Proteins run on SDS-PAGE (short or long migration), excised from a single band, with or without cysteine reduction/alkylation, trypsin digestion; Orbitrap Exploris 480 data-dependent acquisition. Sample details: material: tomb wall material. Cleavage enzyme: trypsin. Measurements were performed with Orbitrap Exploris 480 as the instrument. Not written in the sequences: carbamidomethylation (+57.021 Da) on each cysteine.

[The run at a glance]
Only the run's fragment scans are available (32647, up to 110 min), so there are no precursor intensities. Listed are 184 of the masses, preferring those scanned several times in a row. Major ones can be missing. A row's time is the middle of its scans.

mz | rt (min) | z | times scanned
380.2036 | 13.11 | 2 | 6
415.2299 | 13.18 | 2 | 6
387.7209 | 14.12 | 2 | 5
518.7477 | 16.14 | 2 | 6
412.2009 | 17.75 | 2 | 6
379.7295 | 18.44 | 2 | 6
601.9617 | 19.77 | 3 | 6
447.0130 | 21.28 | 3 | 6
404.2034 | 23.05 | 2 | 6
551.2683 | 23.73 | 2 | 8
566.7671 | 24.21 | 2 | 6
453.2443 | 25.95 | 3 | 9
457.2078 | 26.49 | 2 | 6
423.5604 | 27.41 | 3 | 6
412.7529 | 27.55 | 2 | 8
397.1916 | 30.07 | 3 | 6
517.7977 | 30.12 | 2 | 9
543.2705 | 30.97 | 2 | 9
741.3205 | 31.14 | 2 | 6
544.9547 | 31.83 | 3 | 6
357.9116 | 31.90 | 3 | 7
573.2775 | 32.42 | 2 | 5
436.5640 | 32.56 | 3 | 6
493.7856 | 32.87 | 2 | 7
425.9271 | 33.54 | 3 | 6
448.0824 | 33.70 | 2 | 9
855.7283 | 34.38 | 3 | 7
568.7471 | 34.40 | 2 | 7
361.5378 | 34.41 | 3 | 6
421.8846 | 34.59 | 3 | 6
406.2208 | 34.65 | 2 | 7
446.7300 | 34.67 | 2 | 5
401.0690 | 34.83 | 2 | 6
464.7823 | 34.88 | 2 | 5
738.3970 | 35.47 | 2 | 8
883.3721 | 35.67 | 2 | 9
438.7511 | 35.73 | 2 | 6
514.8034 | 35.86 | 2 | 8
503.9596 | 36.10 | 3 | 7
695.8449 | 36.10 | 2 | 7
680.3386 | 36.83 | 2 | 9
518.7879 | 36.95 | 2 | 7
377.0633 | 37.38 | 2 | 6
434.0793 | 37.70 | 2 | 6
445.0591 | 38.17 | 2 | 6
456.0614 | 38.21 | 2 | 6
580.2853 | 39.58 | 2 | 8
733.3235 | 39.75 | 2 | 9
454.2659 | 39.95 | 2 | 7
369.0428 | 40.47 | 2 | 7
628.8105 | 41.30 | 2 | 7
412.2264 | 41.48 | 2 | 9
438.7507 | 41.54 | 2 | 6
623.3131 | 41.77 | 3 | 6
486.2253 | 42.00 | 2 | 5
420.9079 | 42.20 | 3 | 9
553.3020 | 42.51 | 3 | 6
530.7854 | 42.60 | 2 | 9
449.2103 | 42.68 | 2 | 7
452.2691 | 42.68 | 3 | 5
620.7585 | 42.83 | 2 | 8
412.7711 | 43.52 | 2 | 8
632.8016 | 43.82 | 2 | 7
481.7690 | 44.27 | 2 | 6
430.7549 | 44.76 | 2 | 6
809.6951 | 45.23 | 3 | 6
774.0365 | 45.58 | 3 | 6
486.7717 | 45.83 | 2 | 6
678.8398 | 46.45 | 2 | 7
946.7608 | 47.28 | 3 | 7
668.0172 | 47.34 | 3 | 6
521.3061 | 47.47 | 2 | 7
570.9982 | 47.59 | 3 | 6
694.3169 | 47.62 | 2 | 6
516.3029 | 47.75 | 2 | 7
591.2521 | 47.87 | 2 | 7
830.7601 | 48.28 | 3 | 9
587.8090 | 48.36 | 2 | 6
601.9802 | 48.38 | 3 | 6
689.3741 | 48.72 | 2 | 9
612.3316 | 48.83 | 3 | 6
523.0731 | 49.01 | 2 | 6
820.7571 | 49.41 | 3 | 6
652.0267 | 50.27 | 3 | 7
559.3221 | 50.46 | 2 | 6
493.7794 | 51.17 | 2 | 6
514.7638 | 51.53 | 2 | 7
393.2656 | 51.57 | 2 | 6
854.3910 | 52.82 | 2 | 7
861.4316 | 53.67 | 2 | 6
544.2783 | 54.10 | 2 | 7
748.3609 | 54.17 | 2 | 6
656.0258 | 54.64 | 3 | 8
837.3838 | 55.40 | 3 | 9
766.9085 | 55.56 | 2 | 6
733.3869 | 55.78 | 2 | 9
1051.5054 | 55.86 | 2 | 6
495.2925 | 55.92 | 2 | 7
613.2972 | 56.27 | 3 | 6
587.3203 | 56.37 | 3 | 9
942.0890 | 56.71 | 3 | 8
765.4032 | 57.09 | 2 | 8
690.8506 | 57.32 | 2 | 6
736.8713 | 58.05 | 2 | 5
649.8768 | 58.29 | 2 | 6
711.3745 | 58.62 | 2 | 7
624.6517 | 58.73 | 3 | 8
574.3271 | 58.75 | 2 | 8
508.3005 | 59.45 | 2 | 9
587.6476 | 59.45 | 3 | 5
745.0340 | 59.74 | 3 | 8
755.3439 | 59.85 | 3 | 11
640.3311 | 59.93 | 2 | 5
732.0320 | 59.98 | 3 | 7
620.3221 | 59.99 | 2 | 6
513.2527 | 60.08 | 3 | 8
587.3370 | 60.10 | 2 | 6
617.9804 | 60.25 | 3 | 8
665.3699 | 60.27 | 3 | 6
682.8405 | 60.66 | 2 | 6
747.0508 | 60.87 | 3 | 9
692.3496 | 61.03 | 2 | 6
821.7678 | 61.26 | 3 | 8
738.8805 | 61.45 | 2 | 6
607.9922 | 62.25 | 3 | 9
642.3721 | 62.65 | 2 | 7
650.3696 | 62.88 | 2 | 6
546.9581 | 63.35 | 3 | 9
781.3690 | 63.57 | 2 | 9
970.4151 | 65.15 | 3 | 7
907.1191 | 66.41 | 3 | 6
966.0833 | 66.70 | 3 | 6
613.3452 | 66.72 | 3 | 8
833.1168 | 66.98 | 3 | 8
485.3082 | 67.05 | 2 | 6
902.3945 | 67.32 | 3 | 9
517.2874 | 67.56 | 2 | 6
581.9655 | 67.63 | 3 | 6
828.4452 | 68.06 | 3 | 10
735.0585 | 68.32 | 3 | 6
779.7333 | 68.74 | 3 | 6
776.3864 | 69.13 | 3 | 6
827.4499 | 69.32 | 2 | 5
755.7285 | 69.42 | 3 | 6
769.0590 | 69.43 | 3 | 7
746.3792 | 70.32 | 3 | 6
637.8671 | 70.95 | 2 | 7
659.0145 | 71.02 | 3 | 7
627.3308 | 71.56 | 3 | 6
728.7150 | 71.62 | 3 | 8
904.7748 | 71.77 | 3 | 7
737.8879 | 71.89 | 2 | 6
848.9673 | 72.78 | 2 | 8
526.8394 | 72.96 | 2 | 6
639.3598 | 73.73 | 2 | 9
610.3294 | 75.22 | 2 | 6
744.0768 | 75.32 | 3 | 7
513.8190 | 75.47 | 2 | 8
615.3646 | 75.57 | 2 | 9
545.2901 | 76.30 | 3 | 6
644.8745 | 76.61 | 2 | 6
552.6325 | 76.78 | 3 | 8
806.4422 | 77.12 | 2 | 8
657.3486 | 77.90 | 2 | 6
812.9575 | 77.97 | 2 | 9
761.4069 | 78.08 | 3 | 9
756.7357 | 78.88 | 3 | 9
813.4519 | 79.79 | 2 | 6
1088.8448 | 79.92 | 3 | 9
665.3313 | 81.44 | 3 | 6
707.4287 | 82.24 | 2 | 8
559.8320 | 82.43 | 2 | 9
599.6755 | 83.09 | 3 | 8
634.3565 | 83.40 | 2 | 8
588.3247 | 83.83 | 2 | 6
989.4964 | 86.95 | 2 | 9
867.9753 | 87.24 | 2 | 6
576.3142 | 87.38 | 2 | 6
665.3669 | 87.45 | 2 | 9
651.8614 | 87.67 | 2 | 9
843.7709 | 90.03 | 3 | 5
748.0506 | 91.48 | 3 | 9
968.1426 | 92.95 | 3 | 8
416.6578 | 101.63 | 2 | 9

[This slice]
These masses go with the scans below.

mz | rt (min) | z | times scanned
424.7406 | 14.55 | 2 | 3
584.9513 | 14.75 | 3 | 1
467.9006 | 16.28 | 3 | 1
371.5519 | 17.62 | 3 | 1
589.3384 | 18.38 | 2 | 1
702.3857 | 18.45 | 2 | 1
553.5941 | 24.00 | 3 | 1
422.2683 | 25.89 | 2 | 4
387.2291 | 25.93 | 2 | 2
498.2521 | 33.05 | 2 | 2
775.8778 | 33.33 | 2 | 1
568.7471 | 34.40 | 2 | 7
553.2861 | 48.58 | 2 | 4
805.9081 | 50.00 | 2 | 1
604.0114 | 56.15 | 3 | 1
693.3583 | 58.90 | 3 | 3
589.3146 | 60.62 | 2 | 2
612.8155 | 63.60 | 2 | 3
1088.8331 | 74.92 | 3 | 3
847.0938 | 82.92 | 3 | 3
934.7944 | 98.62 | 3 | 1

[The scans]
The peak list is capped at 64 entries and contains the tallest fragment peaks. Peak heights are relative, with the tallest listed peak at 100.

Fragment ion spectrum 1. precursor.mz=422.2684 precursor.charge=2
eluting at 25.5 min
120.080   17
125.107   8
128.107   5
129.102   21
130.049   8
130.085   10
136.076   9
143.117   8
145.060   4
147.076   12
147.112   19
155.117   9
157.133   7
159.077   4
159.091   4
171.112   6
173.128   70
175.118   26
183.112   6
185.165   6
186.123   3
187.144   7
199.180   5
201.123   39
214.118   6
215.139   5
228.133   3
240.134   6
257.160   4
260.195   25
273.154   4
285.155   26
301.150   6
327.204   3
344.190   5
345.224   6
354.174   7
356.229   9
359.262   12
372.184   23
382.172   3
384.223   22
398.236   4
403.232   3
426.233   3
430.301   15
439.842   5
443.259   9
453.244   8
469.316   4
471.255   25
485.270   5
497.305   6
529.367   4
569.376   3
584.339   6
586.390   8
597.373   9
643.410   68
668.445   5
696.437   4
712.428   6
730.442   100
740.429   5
Interpretation: LSGGVAVIK, probability 99%
Identified fragments: 147.112 = y1, 260.195 = y2, 359.262 = y3, 430.301 = y4, 529.367 = y5, 586.390 = y6, 643.410 = y7, 730.442 = y8, 201.123 = b2, 485.270 = b6, 584.339 = b7, 129.102 = y1-H2O, 130.085 = y1-NH3, 712.428 = y8-H2O, 183.112 = b2-H2O, 240.134 = b3-H2O, 173.128 = a2, 143.117 = internal VA-CO, 145.060 = internal SG, 171.112 = internal VA, 214.118 = internal GGV, 228.133 = internal GVA, 285.155 = internal GGVA, 301.150 = internal SGGV, 327.204 = internal GVAV

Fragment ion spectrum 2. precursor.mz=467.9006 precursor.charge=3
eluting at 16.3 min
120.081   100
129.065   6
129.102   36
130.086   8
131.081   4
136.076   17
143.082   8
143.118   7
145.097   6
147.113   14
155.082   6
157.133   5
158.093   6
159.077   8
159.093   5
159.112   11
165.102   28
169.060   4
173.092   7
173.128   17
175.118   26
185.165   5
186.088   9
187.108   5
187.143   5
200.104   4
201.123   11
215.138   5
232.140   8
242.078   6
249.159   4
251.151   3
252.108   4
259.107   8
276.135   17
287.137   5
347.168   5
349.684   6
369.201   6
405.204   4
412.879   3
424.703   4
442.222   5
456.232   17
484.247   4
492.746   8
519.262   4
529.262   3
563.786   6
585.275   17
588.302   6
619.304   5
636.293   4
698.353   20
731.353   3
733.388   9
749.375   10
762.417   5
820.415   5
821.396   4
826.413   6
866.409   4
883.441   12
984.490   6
Interpretation: FQAATGQLESHGR, probability 99%
Identified fragments: 175.118 = y1, 232.140 = y2, 369.201 = y3, 456.232 = y4, 585.275 = y5, 698.353 = y6, 349.684 = y6++, 826.413 = y7, 883.441 = y8, 442.222 = y8++, 984.490 = y9, 492.746 = y9++, 563.786 = y11++, 276.135 = b2, 347.168 = b3, 519.262 = b5, 158.093 = y1-NH3, 405.204 = y7-NH3++, 866.409 = y8-NH3, 619.304 = y12-NH3++, 259.107 = b2-NH3, 131.081 = internal TG-CO, 143.082 = internal AA, 145.097 = internal AT-CO, 155.082 = internal AT-H2O, 159.077 = internal TG, 173.092 = internal AT, 186.088 = internal GQ, 200.104 = internal QA, 287.137 = internal TGQ, 120.081 = immonium F

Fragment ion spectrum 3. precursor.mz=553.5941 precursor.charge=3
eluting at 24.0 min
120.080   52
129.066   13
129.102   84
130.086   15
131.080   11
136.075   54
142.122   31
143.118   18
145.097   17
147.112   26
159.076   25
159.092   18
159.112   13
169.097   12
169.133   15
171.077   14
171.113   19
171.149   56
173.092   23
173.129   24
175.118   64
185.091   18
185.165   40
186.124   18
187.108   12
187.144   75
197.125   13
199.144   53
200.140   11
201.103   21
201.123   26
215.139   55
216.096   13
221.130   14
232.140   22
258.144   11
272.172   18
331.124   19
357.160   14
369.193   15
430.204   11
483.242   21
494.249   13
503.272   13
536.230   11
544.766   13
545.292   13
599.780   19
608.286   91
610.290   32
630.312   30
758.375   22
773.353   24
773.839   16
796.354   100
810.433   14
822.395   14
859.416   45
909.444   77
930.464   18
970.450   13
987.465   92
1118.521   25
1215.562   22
Interpretation: ITGGDPMGATQFNHGR, probability 99%
Identified fragments: 175.118 = y1, 232.140 = y2, 369.193 = y3, 483.242 = y4, 630.312 = y5, 758.375 = y6, 859.416 = y7, 430.204 = y7++, 930.464 = y8, 987.465 = y9, 494.249 = y9++, 1118.521 = y10, 1215.562 = y11, 608.286 = y11++, 773.353 = y15++, 215.139 = b2, 970.450 = y9-NH3, 599.780 = y11-NH3++, 197.125 = b2-H2O, 187.144 = a2, 129.066 = internal GA, 131.080 = internal TG-CO, 145.097 = internal AT-CO, 159.076 = internal TG, 173.092 = internal AT, 216.096 = internal TGG, 331.124 = internal TGGD, 357.160 = internal PMGA, 120.080 = immonium F

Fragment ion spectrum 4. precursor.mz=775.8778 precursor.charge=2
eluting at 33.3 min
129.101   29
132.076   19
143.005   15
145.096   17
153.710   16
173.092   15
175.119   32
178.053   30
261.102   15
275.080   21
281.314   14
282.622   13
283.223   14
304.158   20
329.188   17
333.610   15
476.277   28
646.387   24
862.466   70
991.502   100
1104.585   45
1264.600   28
Interpretation: ATNCLESEGITTVR, probability 99%
Identified fragments: 175.119 = y1, 476.277 = y4, 646.387 = y6, 862.466 = y8, 991.502 = y9, 1104.585 = y10, 1264.600 = y11, 173.092 = b2, 145.096 = a2, 275.080 = internal NC

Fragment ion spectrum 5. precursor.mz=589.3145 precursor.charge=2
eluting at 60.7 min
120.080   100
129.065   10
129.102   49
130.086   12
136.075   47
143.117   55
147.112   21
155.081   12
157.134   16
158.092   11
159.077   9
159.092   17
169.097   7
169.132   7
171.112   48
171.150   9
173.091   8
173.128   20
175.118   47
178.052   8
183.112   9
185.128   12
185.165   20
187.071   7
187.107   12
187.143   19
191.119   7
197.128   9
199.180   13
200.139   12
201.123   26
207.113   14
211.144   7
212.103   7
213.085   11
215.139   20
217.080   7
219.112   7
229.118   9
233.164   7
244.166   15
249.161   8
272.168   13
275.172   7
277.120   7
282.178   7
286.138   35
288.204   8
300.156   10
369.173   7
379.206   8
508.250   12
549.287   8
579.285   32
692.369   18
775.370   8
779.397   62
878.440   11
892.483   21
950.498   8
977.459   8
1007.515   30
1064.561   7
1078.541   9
Interpretation: unknown

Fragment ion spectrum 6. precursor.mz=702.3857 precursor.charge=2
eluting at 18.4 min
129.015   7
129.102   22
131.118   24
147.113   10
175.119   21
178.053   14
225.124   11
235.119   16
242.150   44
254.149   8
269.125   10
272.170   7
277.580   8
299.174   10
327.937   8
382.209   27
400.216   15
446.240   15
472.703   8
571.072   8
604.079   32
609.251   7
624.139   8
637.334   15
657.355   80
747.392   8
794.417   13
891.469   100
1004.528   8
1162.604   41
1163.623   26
Interpretation: IQGTIPHPVQGEK, probability 99%
Identified fragments: 147.113 = y1, 657.355 = y6, 794.417 = y7, 891.469 = y8, 446.240 = y8++, 242.150 = b2, 299.174 = b3, 400.216 = b4, 129.102 = y1-H2O, 637.334 = y12-NH3++, 225.124 = b2-NH3, 382.209 = b4-H2O, 235.119 = internal PH

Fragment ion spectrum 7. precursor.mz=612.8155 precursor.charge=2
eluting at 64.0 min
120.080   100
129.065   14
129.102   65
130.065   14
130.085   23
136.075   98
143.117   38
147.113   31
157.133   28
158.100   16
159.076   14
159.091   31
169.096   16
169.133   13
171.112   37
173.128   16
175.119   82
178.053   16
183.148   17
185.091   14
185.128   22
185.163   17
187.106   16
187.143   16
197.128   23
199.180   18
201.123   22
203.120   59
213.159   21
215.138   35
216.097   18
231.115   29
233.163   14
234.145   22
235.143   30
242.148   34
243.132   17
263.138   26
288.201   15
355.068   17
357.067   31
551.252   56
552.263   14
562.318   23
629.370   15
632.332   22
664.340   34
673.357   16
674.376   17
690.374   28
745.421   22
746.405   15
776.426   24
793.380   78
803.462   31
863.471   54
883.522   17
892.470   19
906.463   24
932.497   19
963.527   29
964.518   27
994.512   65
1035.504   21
Interpretation: QVGEHLLEDGK, probability 90%
Identified fragments: 147.113 = y1, 674.376 = y6, 551.252 = b5, 664.340 = b6, 906.463 = b8, 129.102 = y1-H2O, 130.085 = y1-NH3, 187.106 = y2-NH3

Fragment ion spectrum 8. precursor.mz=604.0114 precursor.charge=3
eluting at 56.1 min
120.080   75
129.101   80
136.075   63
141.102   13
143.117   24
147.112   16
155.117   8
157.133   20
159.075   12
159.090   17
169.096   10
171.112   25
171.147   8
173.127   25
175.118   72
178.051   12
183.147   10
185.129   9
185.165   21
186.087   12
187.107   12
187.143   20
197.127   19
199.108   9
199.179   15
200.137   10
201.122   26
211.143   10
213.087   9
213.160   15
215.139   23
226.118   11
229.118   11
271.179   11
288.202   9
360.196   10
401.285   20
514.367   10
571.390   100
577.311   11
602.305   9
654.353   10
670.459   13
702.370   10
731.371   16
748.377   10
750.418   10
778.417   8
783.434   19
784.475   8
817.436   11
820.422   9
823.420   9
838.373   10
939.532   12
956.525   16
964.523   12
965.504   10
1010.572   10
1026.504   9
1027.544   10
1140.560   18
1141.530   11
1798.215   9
Interpretation: KLLDQGQAGDNVGLLLR, probability 90%
Identified fragments: 175.118 = y1, 288.202 = y2, 401.285 = y3, 514.367 = y4, 571.390 = y5, 670.459 = y6, 783.434 = b7, 1140.560 = b11, 271.179 = y2-NH3

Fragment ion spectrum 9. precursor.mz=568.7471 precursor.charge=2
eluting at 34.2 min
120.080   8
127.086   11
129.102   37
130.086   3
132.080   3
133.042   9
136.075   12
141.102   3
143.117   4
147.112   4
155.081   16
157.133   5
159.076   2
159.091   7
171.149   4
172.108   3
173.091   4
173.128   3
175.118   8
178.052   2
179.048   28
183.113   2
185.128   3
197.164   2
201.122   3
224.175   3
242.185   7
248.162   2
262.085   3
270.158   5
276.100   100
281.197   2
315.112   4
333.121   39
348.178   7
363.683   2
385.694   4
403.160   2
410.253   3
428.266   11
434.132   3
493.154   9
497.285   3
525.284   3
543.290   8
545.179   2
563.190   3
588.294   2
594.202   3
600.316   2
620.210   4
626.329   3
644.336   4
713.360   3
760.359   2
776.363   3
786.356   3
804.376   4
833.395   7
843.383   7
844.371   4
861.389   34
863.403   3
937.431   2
Interpretation: KLWDTCGPC, probability 99%
Identified fragments: 179.048 = y1, 276.100 = y2, 333.121 = y3, 493.154 = y4, 594.202 = y5, 242.185 = b2, 428.266 = b3, 543.290 = b4, 644.336 = b5, 804.376 = b6, 861.389 = b7, 315.112 = y3-H2O, 224.175 = b2-H2O, 410.253 = b3-H2O, 525.284 = b4-H2O, 626.329 = b5-H2O, 786.356 = b6-H2O, 843.383 = b7-H2O, 844.371 = b7-NH3, 833.395 = a7, 127.086 = internal GP-CO, 155.081 = internal GP, 262.085 = internal TC, 403.160 = internal WDT, 434.132 = internal DTCG, 563.190 = internal WDTC, 133.042 = immonium C(cam), 159.091 = immonium W

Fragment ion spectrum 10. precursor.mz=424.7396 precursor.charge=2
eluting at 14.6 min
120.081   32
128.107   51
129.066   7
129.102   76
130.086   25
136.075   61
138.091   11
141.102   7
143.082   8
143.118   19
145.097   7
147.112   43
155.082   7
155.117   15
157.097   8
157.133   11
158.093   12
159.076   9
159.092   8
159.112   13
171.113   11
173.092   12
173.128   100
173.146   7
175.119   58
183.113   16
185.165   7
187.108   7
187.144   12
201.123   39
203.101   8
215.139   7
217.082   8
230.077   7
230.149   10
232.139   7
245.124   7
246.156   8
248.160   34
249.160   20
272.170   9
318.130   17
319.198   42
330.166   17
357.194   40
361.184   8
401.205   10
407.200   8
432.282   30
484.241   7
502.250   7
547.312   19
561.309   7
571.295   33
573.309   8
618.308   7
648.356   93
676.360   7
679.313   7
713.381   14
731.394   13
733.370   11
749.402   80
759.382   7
Interpretation: VTTDIATK, probability 99%
Identified fragments: 147.112 = y1, 248.160 = y2, 319.198 = y3, 432.282 = y4, 547.312 = y5, 648.356 = y6, 749.402 = y7, 201.123 = b2, 129.102 = y1-H2O, 130.086 = y1-NH3, 230.149 = y2-H2O, 731.394 = y7-H2O, 183.113 = b2-H2O, 173.128 = a2, 145.097 = internal AT-CO, 155.082 = internal AT-H2O, 173.092 = internal AT, 203.101 = internal TT, 217.082 = internal TD, 318.130 = internal TTD, 330.166 = internal TDI, 401.205 = internal TDIA

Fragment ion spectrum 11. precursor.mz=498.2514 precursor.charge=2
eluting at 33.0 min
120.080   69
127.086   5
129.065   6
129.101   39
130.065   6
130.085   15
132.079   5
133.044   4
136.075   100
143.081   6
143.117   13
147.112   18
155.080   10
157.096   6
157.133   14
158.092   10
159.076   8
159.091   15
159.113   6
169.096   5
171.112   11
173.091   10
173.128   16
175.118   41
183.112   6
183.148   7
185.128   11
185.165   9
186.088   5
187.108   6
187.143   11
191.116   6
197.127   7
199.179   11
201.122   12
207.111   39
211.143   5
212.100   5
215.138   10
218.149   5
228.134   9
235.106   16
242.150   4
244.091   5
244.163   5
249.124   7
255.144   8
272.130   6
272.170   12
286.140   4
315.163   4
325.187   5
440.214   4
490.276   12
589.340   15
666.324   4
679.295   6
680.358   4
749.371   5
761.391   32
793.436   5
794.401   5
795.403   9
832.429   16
Interpretation: YAGDVAFPR, probability 98%
Identified fragments: 175.118 = y1, 272.170 = y2, 490.276 = y4, 589.340 = y5, 761.391 = y7, 832.429 = y8, 235.106 = b2, 158.092 = y1-NH3, 255.144 = y2-NH3, 207.111 = a2, 129.065 = internal AG, 143.117 = internal VA-CO, 171.112 = internal VA, 244.091 = internal AGD, 286.140 = internal DVA, 120.080 = immonium F, 136.075 = immonium Y

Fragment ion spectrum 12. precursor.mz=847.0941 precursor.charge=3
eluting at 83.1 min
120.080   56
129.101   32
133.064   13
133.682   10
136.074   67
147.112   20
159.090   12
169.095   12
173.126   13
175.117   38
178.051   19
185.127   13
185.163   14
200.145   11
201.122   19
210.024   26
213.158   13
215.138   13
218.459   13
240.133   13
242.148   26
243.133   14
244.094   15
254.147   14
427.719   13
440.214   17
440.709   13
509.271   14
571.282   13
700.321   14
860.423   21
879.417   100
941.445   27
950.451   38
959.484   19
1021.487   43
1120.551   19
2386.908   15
Interpretation: GALEEAGALEYTTIVAAPASDSAGFK, probability 90%
Identified fragments: 147.112 = y1, 509.271 = y5, 879.417 = y9, 440.214 = y9++, 950.451 = y10, 1021.487 = y11, 1120.551 = y12, 242.148 = b3, 941.445 = b10, 129.101 = y1-H2O, 169.095 = internal AP, 185.127 = internal AL, 185.163 = internal IV-CO, 213.158 = internal IV, 215.138 = internal TI, 240.133 = internal AAP, 243.133 = internal LE, 120.080 = immonium F, 136.074 = immonium Y

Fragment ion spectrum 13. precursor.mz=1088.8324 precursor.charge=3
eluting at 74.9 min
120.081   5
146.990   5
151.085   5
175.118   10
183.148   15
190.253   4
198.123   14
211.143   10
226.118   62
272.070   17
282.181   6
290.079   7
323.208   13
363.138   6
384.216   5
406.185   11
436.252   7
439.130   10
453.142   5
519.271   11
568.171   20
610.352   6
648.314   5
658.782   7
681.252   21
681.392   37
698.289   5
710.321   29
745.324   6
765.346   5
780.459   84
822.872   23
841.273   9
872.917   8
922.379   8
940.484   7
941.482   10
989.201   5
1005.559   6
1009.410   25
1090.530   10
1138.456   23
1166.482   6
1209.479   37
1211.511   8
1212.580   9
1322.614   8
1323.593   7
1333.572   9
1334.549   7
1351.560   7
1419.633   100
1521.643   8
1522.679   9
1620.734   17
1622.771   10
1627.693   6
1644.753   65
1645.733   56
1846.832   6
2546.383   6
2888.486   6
Interpretation: (ac)-SCYDLCPPKTSVAVPQPIAESCNELCAR, probability 99%
Identified fragments: 175.118 = y1, 406.185 = y3, 519.271 = y4, 648.314 = y5, 922.379 = y7, 1009.410 = y8, 1138.456 = y9, 1209.479 = y10, 1419.633 = y12, 710.321 = y12++, 1644.753 = y14, 822.872 = y14++, 1212.580 = y22++, 290.079 = b2, 453.142 = b3, 568.171 = b4, 681.252 = b5, 841.273 = b6, 1351.560 = b11, 1521.643 = b13, 1620.734 = b14, 745.324 = y6-NH3, 765.346 = y13-H2O++, 1627.693 = y14-NH3, 272.070 = b2-H2O, 1333.572 = b11-H2O, 1334.549 = b11-NH3, 183.148 = internal PI-CO, 198.123 = internal PQ-CO, 211.143 = internal PI, 226.118 = internal PQ, 282.181 = internal PIA, 323.208 = internal PPK, 436.252 = internal PQPI, 439.130 = internal CYD, 610.352 = internal PPKTSV

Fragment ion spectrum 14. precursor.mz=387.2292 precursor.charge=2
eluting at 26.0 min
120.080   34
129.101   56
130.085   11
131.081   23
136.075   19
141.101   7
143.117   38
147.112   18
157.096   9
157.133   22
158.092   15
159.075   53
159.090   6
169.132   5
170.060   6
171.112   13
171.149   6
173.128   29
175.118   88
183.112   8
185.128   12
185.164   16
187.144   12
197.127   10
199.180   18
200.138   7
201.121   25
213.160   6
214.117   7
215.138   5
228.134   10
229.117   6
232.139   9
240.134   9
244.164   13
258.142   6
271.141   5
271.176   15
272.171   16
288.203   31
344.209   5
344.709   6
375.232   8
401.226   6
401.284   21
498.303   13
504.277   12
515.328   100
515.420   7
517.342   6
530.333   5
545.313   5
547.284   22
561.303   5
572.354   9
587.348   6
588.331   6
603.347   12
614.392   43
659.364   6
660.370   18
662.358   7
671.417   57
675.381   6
Interpretation: none found

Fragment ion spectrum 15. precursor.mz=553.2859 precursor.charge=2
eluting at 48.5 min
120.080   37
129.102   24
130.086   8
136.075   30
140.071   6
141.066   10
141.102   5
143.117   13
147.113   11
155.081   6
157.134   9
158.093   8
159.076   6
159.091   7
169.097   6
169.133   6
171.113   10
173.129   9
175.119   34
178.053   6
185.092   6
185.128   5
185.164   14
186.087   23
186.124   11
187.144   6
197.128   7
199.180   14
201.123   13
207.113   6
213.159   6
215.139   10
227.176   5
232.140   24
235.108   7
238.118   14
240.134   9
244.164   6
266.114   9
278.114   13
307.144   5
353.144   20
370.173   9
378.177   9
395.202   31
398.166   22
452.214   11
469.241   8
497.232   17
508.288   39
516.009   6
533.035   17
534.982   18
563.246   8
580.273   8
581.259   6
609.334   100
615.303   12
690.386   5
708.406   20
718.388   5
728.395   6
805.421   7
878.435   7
Interpretation: YNVLPLDDR selected as M+1, probability 50%
Identified fragments: 175.119 = y1, 615.303 = y5, 728.395 = y6, 278.114 = b2, 158.093 = y1-NH3, 136.075 = immonium Y

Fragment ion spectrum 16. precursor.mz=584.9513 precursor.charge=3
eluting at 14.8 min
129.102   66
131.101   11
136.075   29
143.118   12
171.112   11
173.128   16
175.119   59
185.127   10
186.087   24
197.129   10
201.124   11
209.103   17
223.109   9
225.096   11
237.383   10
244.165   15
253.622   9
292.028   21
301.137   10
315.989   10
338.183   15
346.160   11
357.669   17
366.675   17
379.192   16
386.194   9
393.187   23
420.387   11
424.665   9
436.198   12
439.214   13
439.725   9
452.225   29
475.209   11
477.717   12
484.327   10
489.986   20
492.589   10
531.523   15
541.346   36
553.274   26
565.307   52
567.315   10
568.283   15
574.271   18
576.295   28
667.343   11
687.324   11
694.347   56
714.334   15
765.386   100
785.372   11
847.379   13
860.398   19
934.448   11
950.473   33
Interpretation: AHHEVGTAGQAEINYR, probability 99%
Identified fragments: 175.119 = y1, 338.183 = y2, 452.225 = y3, 565.307 = y4, 694.347 = y5, 765.386 = y6, 950.473 = y8, 209.103 = b2, 346.160 = b3, 475.209 = b4, 574.271 = b5, 366.675 = b7++, 860.398 = b9, 553.274 = y10-NH3++, 714.334 = b7-H2O, 357.669 = b7-H2O++, 785.372 = b8-H2O, 393.187 = b8-H2O++, 186.087 = internal GQ, 136.075 = immonium Y

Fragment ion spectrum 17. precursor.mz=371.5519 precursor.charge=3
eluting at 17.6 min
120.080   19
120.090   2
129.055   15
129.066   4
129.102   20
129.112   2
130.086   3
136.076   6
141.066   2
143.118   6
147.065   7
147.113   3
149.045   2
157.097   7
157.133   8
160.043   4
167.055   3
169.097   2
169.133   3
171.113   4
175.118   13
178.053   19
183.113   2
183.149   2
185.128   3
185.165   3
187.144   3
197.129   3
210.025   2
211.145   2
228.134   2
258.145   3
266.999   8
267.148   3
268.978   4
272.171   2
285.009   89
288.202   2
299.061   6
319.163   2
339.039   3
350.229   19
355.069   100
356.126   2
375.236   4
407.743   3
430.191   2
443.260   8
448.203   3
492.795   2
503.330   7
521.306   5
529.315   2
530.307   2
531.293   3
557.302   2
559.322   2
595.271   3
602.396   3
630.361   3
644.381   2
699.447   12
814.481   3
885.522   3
Interpretation: AGVADPVKVTR, probability 99%
Identified fragments: 175.118 = y1, 375.236 = y3, 503.330 = y4, 602.396 = y5, 699.447 = y6, 350.229 = y6++, 814.481 = y7, 407.743 = y7++, 885.522 = y8, 443.260 = y8++, 492.795 = y9++, 521.306 = y10++, 129.066 = b2, 228.134 = b3, 129.112 = immonium R

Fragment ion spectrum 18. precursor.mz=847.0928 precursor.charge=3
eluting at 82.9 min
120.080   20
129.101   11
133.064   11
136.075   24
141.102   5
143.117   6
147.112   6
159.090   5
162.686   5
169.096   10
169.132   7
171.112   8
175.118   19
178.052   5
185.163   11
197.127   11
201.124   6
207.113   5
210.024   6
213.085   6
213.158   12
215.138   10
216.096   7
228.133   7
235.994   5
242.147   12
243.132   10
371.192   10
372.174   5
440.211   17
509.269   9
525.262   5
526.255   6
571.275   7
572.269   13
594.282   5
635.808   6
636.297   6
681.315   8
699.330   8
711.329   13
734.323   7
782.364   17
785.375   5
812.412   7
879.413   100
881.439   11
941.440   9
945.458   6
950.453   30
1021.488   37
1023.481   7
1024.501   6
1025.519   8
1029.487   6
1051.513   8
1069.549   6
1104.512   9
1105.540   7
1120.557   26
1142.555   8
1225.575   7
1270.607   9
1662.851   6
The same precursor as scan 12 and at about the same time. The peaks in common include that scan's b10, y1, y5, y9, y9++, y10, y11 and y12.
Interpretation: GALEEAGALEYTTIVAAPASDSAGFK, probability 99%
Identified fragments: 147.112 = y1, 509.269 = y5, 711.329 = y7, 782.364 = y8, 879.413 = y9, 440.211 = y9++, 950.453 = y10, 1021.488 = y11, 1120.557 = y12, 242.147 = b3, 371.192 = b4, 571.275 = b6, 699.330 = b8, 812.412 = b9, 941.440 = b10, 1104.512 = b11, 129.101 = y1-H2O, 681.315 = b8-H2O, 141.102 = internal AP-CO, 143.117 = internal VA-CO, 169.096 = internal AP, 171.112 = internal VA, 185.163 = internal IV-CO, 197.127 = internal TI-H2O, 213.158 = internal IV, 215.138 = internal TI, 216.096 = internal SAG, 243.132 = internal LE, 372.174 = internal LEE, 120.080 = immonium F, 136.075 = immonium Y

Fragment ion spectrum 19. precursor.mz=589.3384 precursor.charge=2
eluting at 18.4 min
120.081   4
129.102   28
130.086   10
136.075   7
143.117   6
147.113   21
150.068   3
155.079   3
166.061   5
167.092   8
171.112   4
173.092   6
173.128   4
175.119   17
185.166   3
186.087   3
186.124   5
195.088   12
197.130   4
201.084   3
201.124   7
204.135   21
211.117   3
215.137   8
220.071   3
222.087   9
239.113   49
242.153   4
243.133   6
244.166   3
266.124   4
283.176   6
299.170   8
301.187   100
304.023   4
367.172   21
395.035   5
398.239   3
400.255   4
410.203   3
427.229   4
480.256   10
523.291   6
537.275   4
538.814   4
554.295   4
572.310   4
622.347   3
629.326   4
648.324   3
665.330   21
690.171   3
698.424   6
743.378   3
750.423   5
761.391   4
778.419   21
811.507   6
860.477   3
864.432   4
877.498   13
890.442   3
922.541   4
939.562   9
Interpretation: THQIGQIVPGK, probability 99%
Identified fragments: 147.113 = y1, 204.135 = y2, 301.187 = y3, 400.255 = y4, 698.424 = y7, 811.507 = y8, 939.562 = y9, 538.814 = y10++, 239.113 = b2, 367.172 = b3, 480.256 = b4, 537.275 = b5, 665.330 = b6, 778.419 = b7, 129.102 = y1-H2O, 130.086 = y1-NH3, 186.124 = y2-H2O, 283.176 = y3-H2O, 922.541 = y9-NH3, 761.391 = b7-NH3, 211.117 = a2, 750.423 = a7, 143.117 = internal IG-CO, 171.112 = internal IG, 186.087 = internal GQ, 197.130 = internal VP, 266.124 = internal HQ, 299.170 = internal QIG, 398.239 = internal GQIV, 427.229 = internal QIGQ

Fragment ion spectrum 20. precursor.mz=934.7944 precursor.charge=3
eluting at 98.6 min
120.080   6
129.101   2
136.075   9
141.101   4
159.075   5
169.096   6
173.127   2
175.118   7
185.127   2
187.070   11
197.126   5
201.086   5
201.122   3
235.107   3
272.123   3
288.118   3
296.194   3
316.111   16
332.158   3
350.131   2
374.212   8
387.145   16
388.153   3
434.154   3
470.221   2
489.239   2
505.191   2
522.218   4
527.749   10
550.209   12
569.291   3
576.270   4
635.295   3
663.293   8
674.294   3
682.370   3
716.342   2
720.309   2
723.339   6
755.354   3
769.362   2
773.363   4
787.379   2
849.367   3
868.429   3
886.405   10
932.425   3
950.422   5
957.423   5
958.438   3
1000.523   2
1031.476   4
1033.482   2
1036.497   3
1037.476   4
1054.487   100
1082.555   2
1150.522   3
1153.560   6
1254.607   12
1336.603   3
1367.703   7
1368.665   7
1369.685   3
Interpretation: DAEAYLGETVTDAVITVPAYFSDAQR, probability 90%
Identified fragments: 175.118 = y1, 374.212 = y3, 489.239 = y4, 576.270 = y5, 723.339 = y6, 886.405 = y7, 957.423 = y8, 1054.487 = y9, 527.749 = y9++, 1153.560 = y10, 1254.607 = y11, 1367.703 = y12, 187.070 = b2, 316.111 = b3, 387.145 = b4, 550.209 = b5, 663.293 = b6, 720.309 = b7, 849.367 = b8, 950.422 = b9, 1150.522 = b11, 1336.603 = b13, 470.221 = y8-H2O++, 1036.497 = y9-H2O, 1037.476 = y9-NH3, 868.429 = y16-H2O++, 1031.476 = b10-H2O, 159.075 = a2, 288.118 = a3, 522.218 = a5, 141.101 = internal PA-CO, 169.096 = internal PA, 173.127 = internal TV-CO, 197.126 = internal VP, 201.086 = internal AE, 201.122 = internal TV, 235.107 = internal AY, 272.123 = internal AEA, 332.158 = internal PAY, 350.131 = internal FSD, 120.080 = immonium F, 136.075 = immonium Y

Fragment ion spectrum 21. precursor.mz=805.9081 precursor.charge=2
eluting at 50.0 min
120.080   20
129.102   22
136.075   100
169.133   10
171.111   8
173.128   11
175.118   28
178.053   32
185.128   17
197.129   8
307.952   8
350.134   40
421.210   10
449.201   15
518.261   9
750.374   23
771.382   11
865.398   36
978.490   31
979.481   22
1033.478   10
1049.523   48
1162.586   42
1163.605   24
Interpretation: not identified

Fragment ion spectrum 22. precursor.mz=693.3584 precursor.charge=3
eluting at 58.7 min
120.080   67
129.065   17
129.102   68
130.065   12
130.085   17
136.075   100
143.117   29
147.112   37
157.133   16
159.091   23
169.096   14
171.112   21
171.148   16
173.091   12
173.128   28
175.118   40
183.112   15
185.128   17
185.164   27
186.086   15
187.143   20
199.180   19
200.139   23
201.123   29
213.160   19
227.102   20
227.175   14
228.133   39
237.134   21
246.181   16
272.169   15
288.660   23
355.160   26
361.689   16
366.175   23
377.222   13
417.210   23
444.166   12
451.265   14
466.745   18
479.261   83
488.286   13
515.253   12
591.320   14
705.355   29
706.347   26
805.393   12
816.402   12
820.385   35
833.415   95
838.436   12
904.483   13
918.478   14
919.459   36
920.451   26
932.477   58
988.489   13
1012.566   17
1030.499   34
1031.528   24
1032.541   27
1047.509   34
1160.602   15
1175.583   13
Interpretation: HVEIPEQVVQVNDDVMVK, probability 99%
Identified fragments: 147.112 = y1, 246.181 = y2, 377.222 = y3, 591.320 = y5, 706.347 = y6, 820.385 = y7, 919.459 = y8, 1047.509 = y9, 237.134 = b2, 366.175 = b3, 479.261 = b4, 288.660 = b5++, 705.355 = b6, 833.415 = b7, 417.210 = b7++, 932.477 = b8, 466.745 = b8++, 129.102 = y1-H2O, 130.085 = y1-NH3, 1030.499 = y9-NH3, 515.253 = y9-H2O++, 451.265 = a4, 904.483 = a8, 355.160 = internal PEQ

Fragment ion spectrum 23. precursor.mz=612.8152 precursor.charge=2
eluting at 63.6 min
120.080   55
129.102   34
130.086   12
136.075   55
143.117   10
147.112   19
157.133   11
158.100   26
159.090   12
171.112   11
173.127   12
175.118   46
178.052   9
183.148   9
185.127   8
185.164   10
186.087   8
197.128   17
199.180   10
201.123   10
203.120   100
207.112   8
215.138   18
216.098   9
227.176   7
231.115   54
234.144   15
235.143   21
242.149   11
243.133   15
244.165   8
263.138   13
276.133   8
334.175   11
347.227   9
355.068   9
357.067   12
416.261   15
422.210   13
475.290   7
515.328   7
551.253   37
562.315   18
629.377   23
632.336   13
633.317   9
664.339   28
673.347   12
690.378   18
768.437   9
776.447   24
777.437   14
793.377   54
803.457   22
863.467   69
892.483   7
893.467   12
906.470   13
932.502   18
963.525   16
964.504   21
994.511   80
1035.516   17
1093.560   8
The same precursor as scan 7 and at about the same time. Recurring here: scan 7's b5, b6, b8 and y1.
Interpretation: QVGEHLLEDGK, probability 50%; alternatively ITPNYCQLSK selected as M+1, probability 15%; alternatively AIRDHIAEDGK, probability 10%
Another sequence also explains some of the peaks.
Identified fragments (first sequence): 147.112 = y1, 551.253 = b5, 276.133 = b5++, 664.339 = b6, 777.437 = b7, 906.470 = b8, 129.102 = y1-H2O, 130.086 = y1-NH3

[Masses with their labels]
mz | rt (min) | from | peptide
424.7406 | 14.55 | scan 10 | VTTDIATK
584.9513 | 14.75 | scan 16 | AHHEVGTAGQAEINYR
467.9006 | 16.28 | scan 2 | FQAATGQLESHGR
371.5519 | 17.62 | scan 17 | AGVADPVKVTR
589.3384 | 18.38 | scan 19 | THQIGQIVPGK
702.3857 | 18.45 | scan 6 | IQGTIPHPVQGEK
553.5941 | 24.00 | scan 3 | ITGGDPMGATQFNHGR
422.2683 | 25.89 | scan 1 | LSGGVAVIK
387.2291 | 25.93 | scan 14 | unknown
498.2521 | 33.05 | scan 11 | YAGDVAFPR
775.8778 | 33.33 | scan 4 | ATNCLESEGITTVR
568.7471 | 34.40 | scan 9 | KLWDTCGPC
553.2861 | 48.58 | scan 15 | YNVLPLDDR selected as M+1 (only a guess)
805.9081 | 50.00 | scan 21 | unknown
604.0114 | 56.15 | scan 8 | KLLDQGQAGDNVGLLLR
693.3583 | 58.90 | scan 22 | HVEIPEQVVQVNDDVMVK
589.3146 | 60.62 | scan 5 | unknown
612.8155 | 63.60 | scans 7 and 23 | QVGEHLLEDGK
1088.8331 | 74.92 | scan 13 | (ac)-SCYDLCPPKTSVAVPQPIAESCNELCAR
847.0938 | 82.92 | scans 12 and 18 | GALEEAGALEYTTIVAAPASDSAGFK
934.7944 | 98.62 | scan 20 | DAEAYLGETVTDAVITVPAYFSDAQR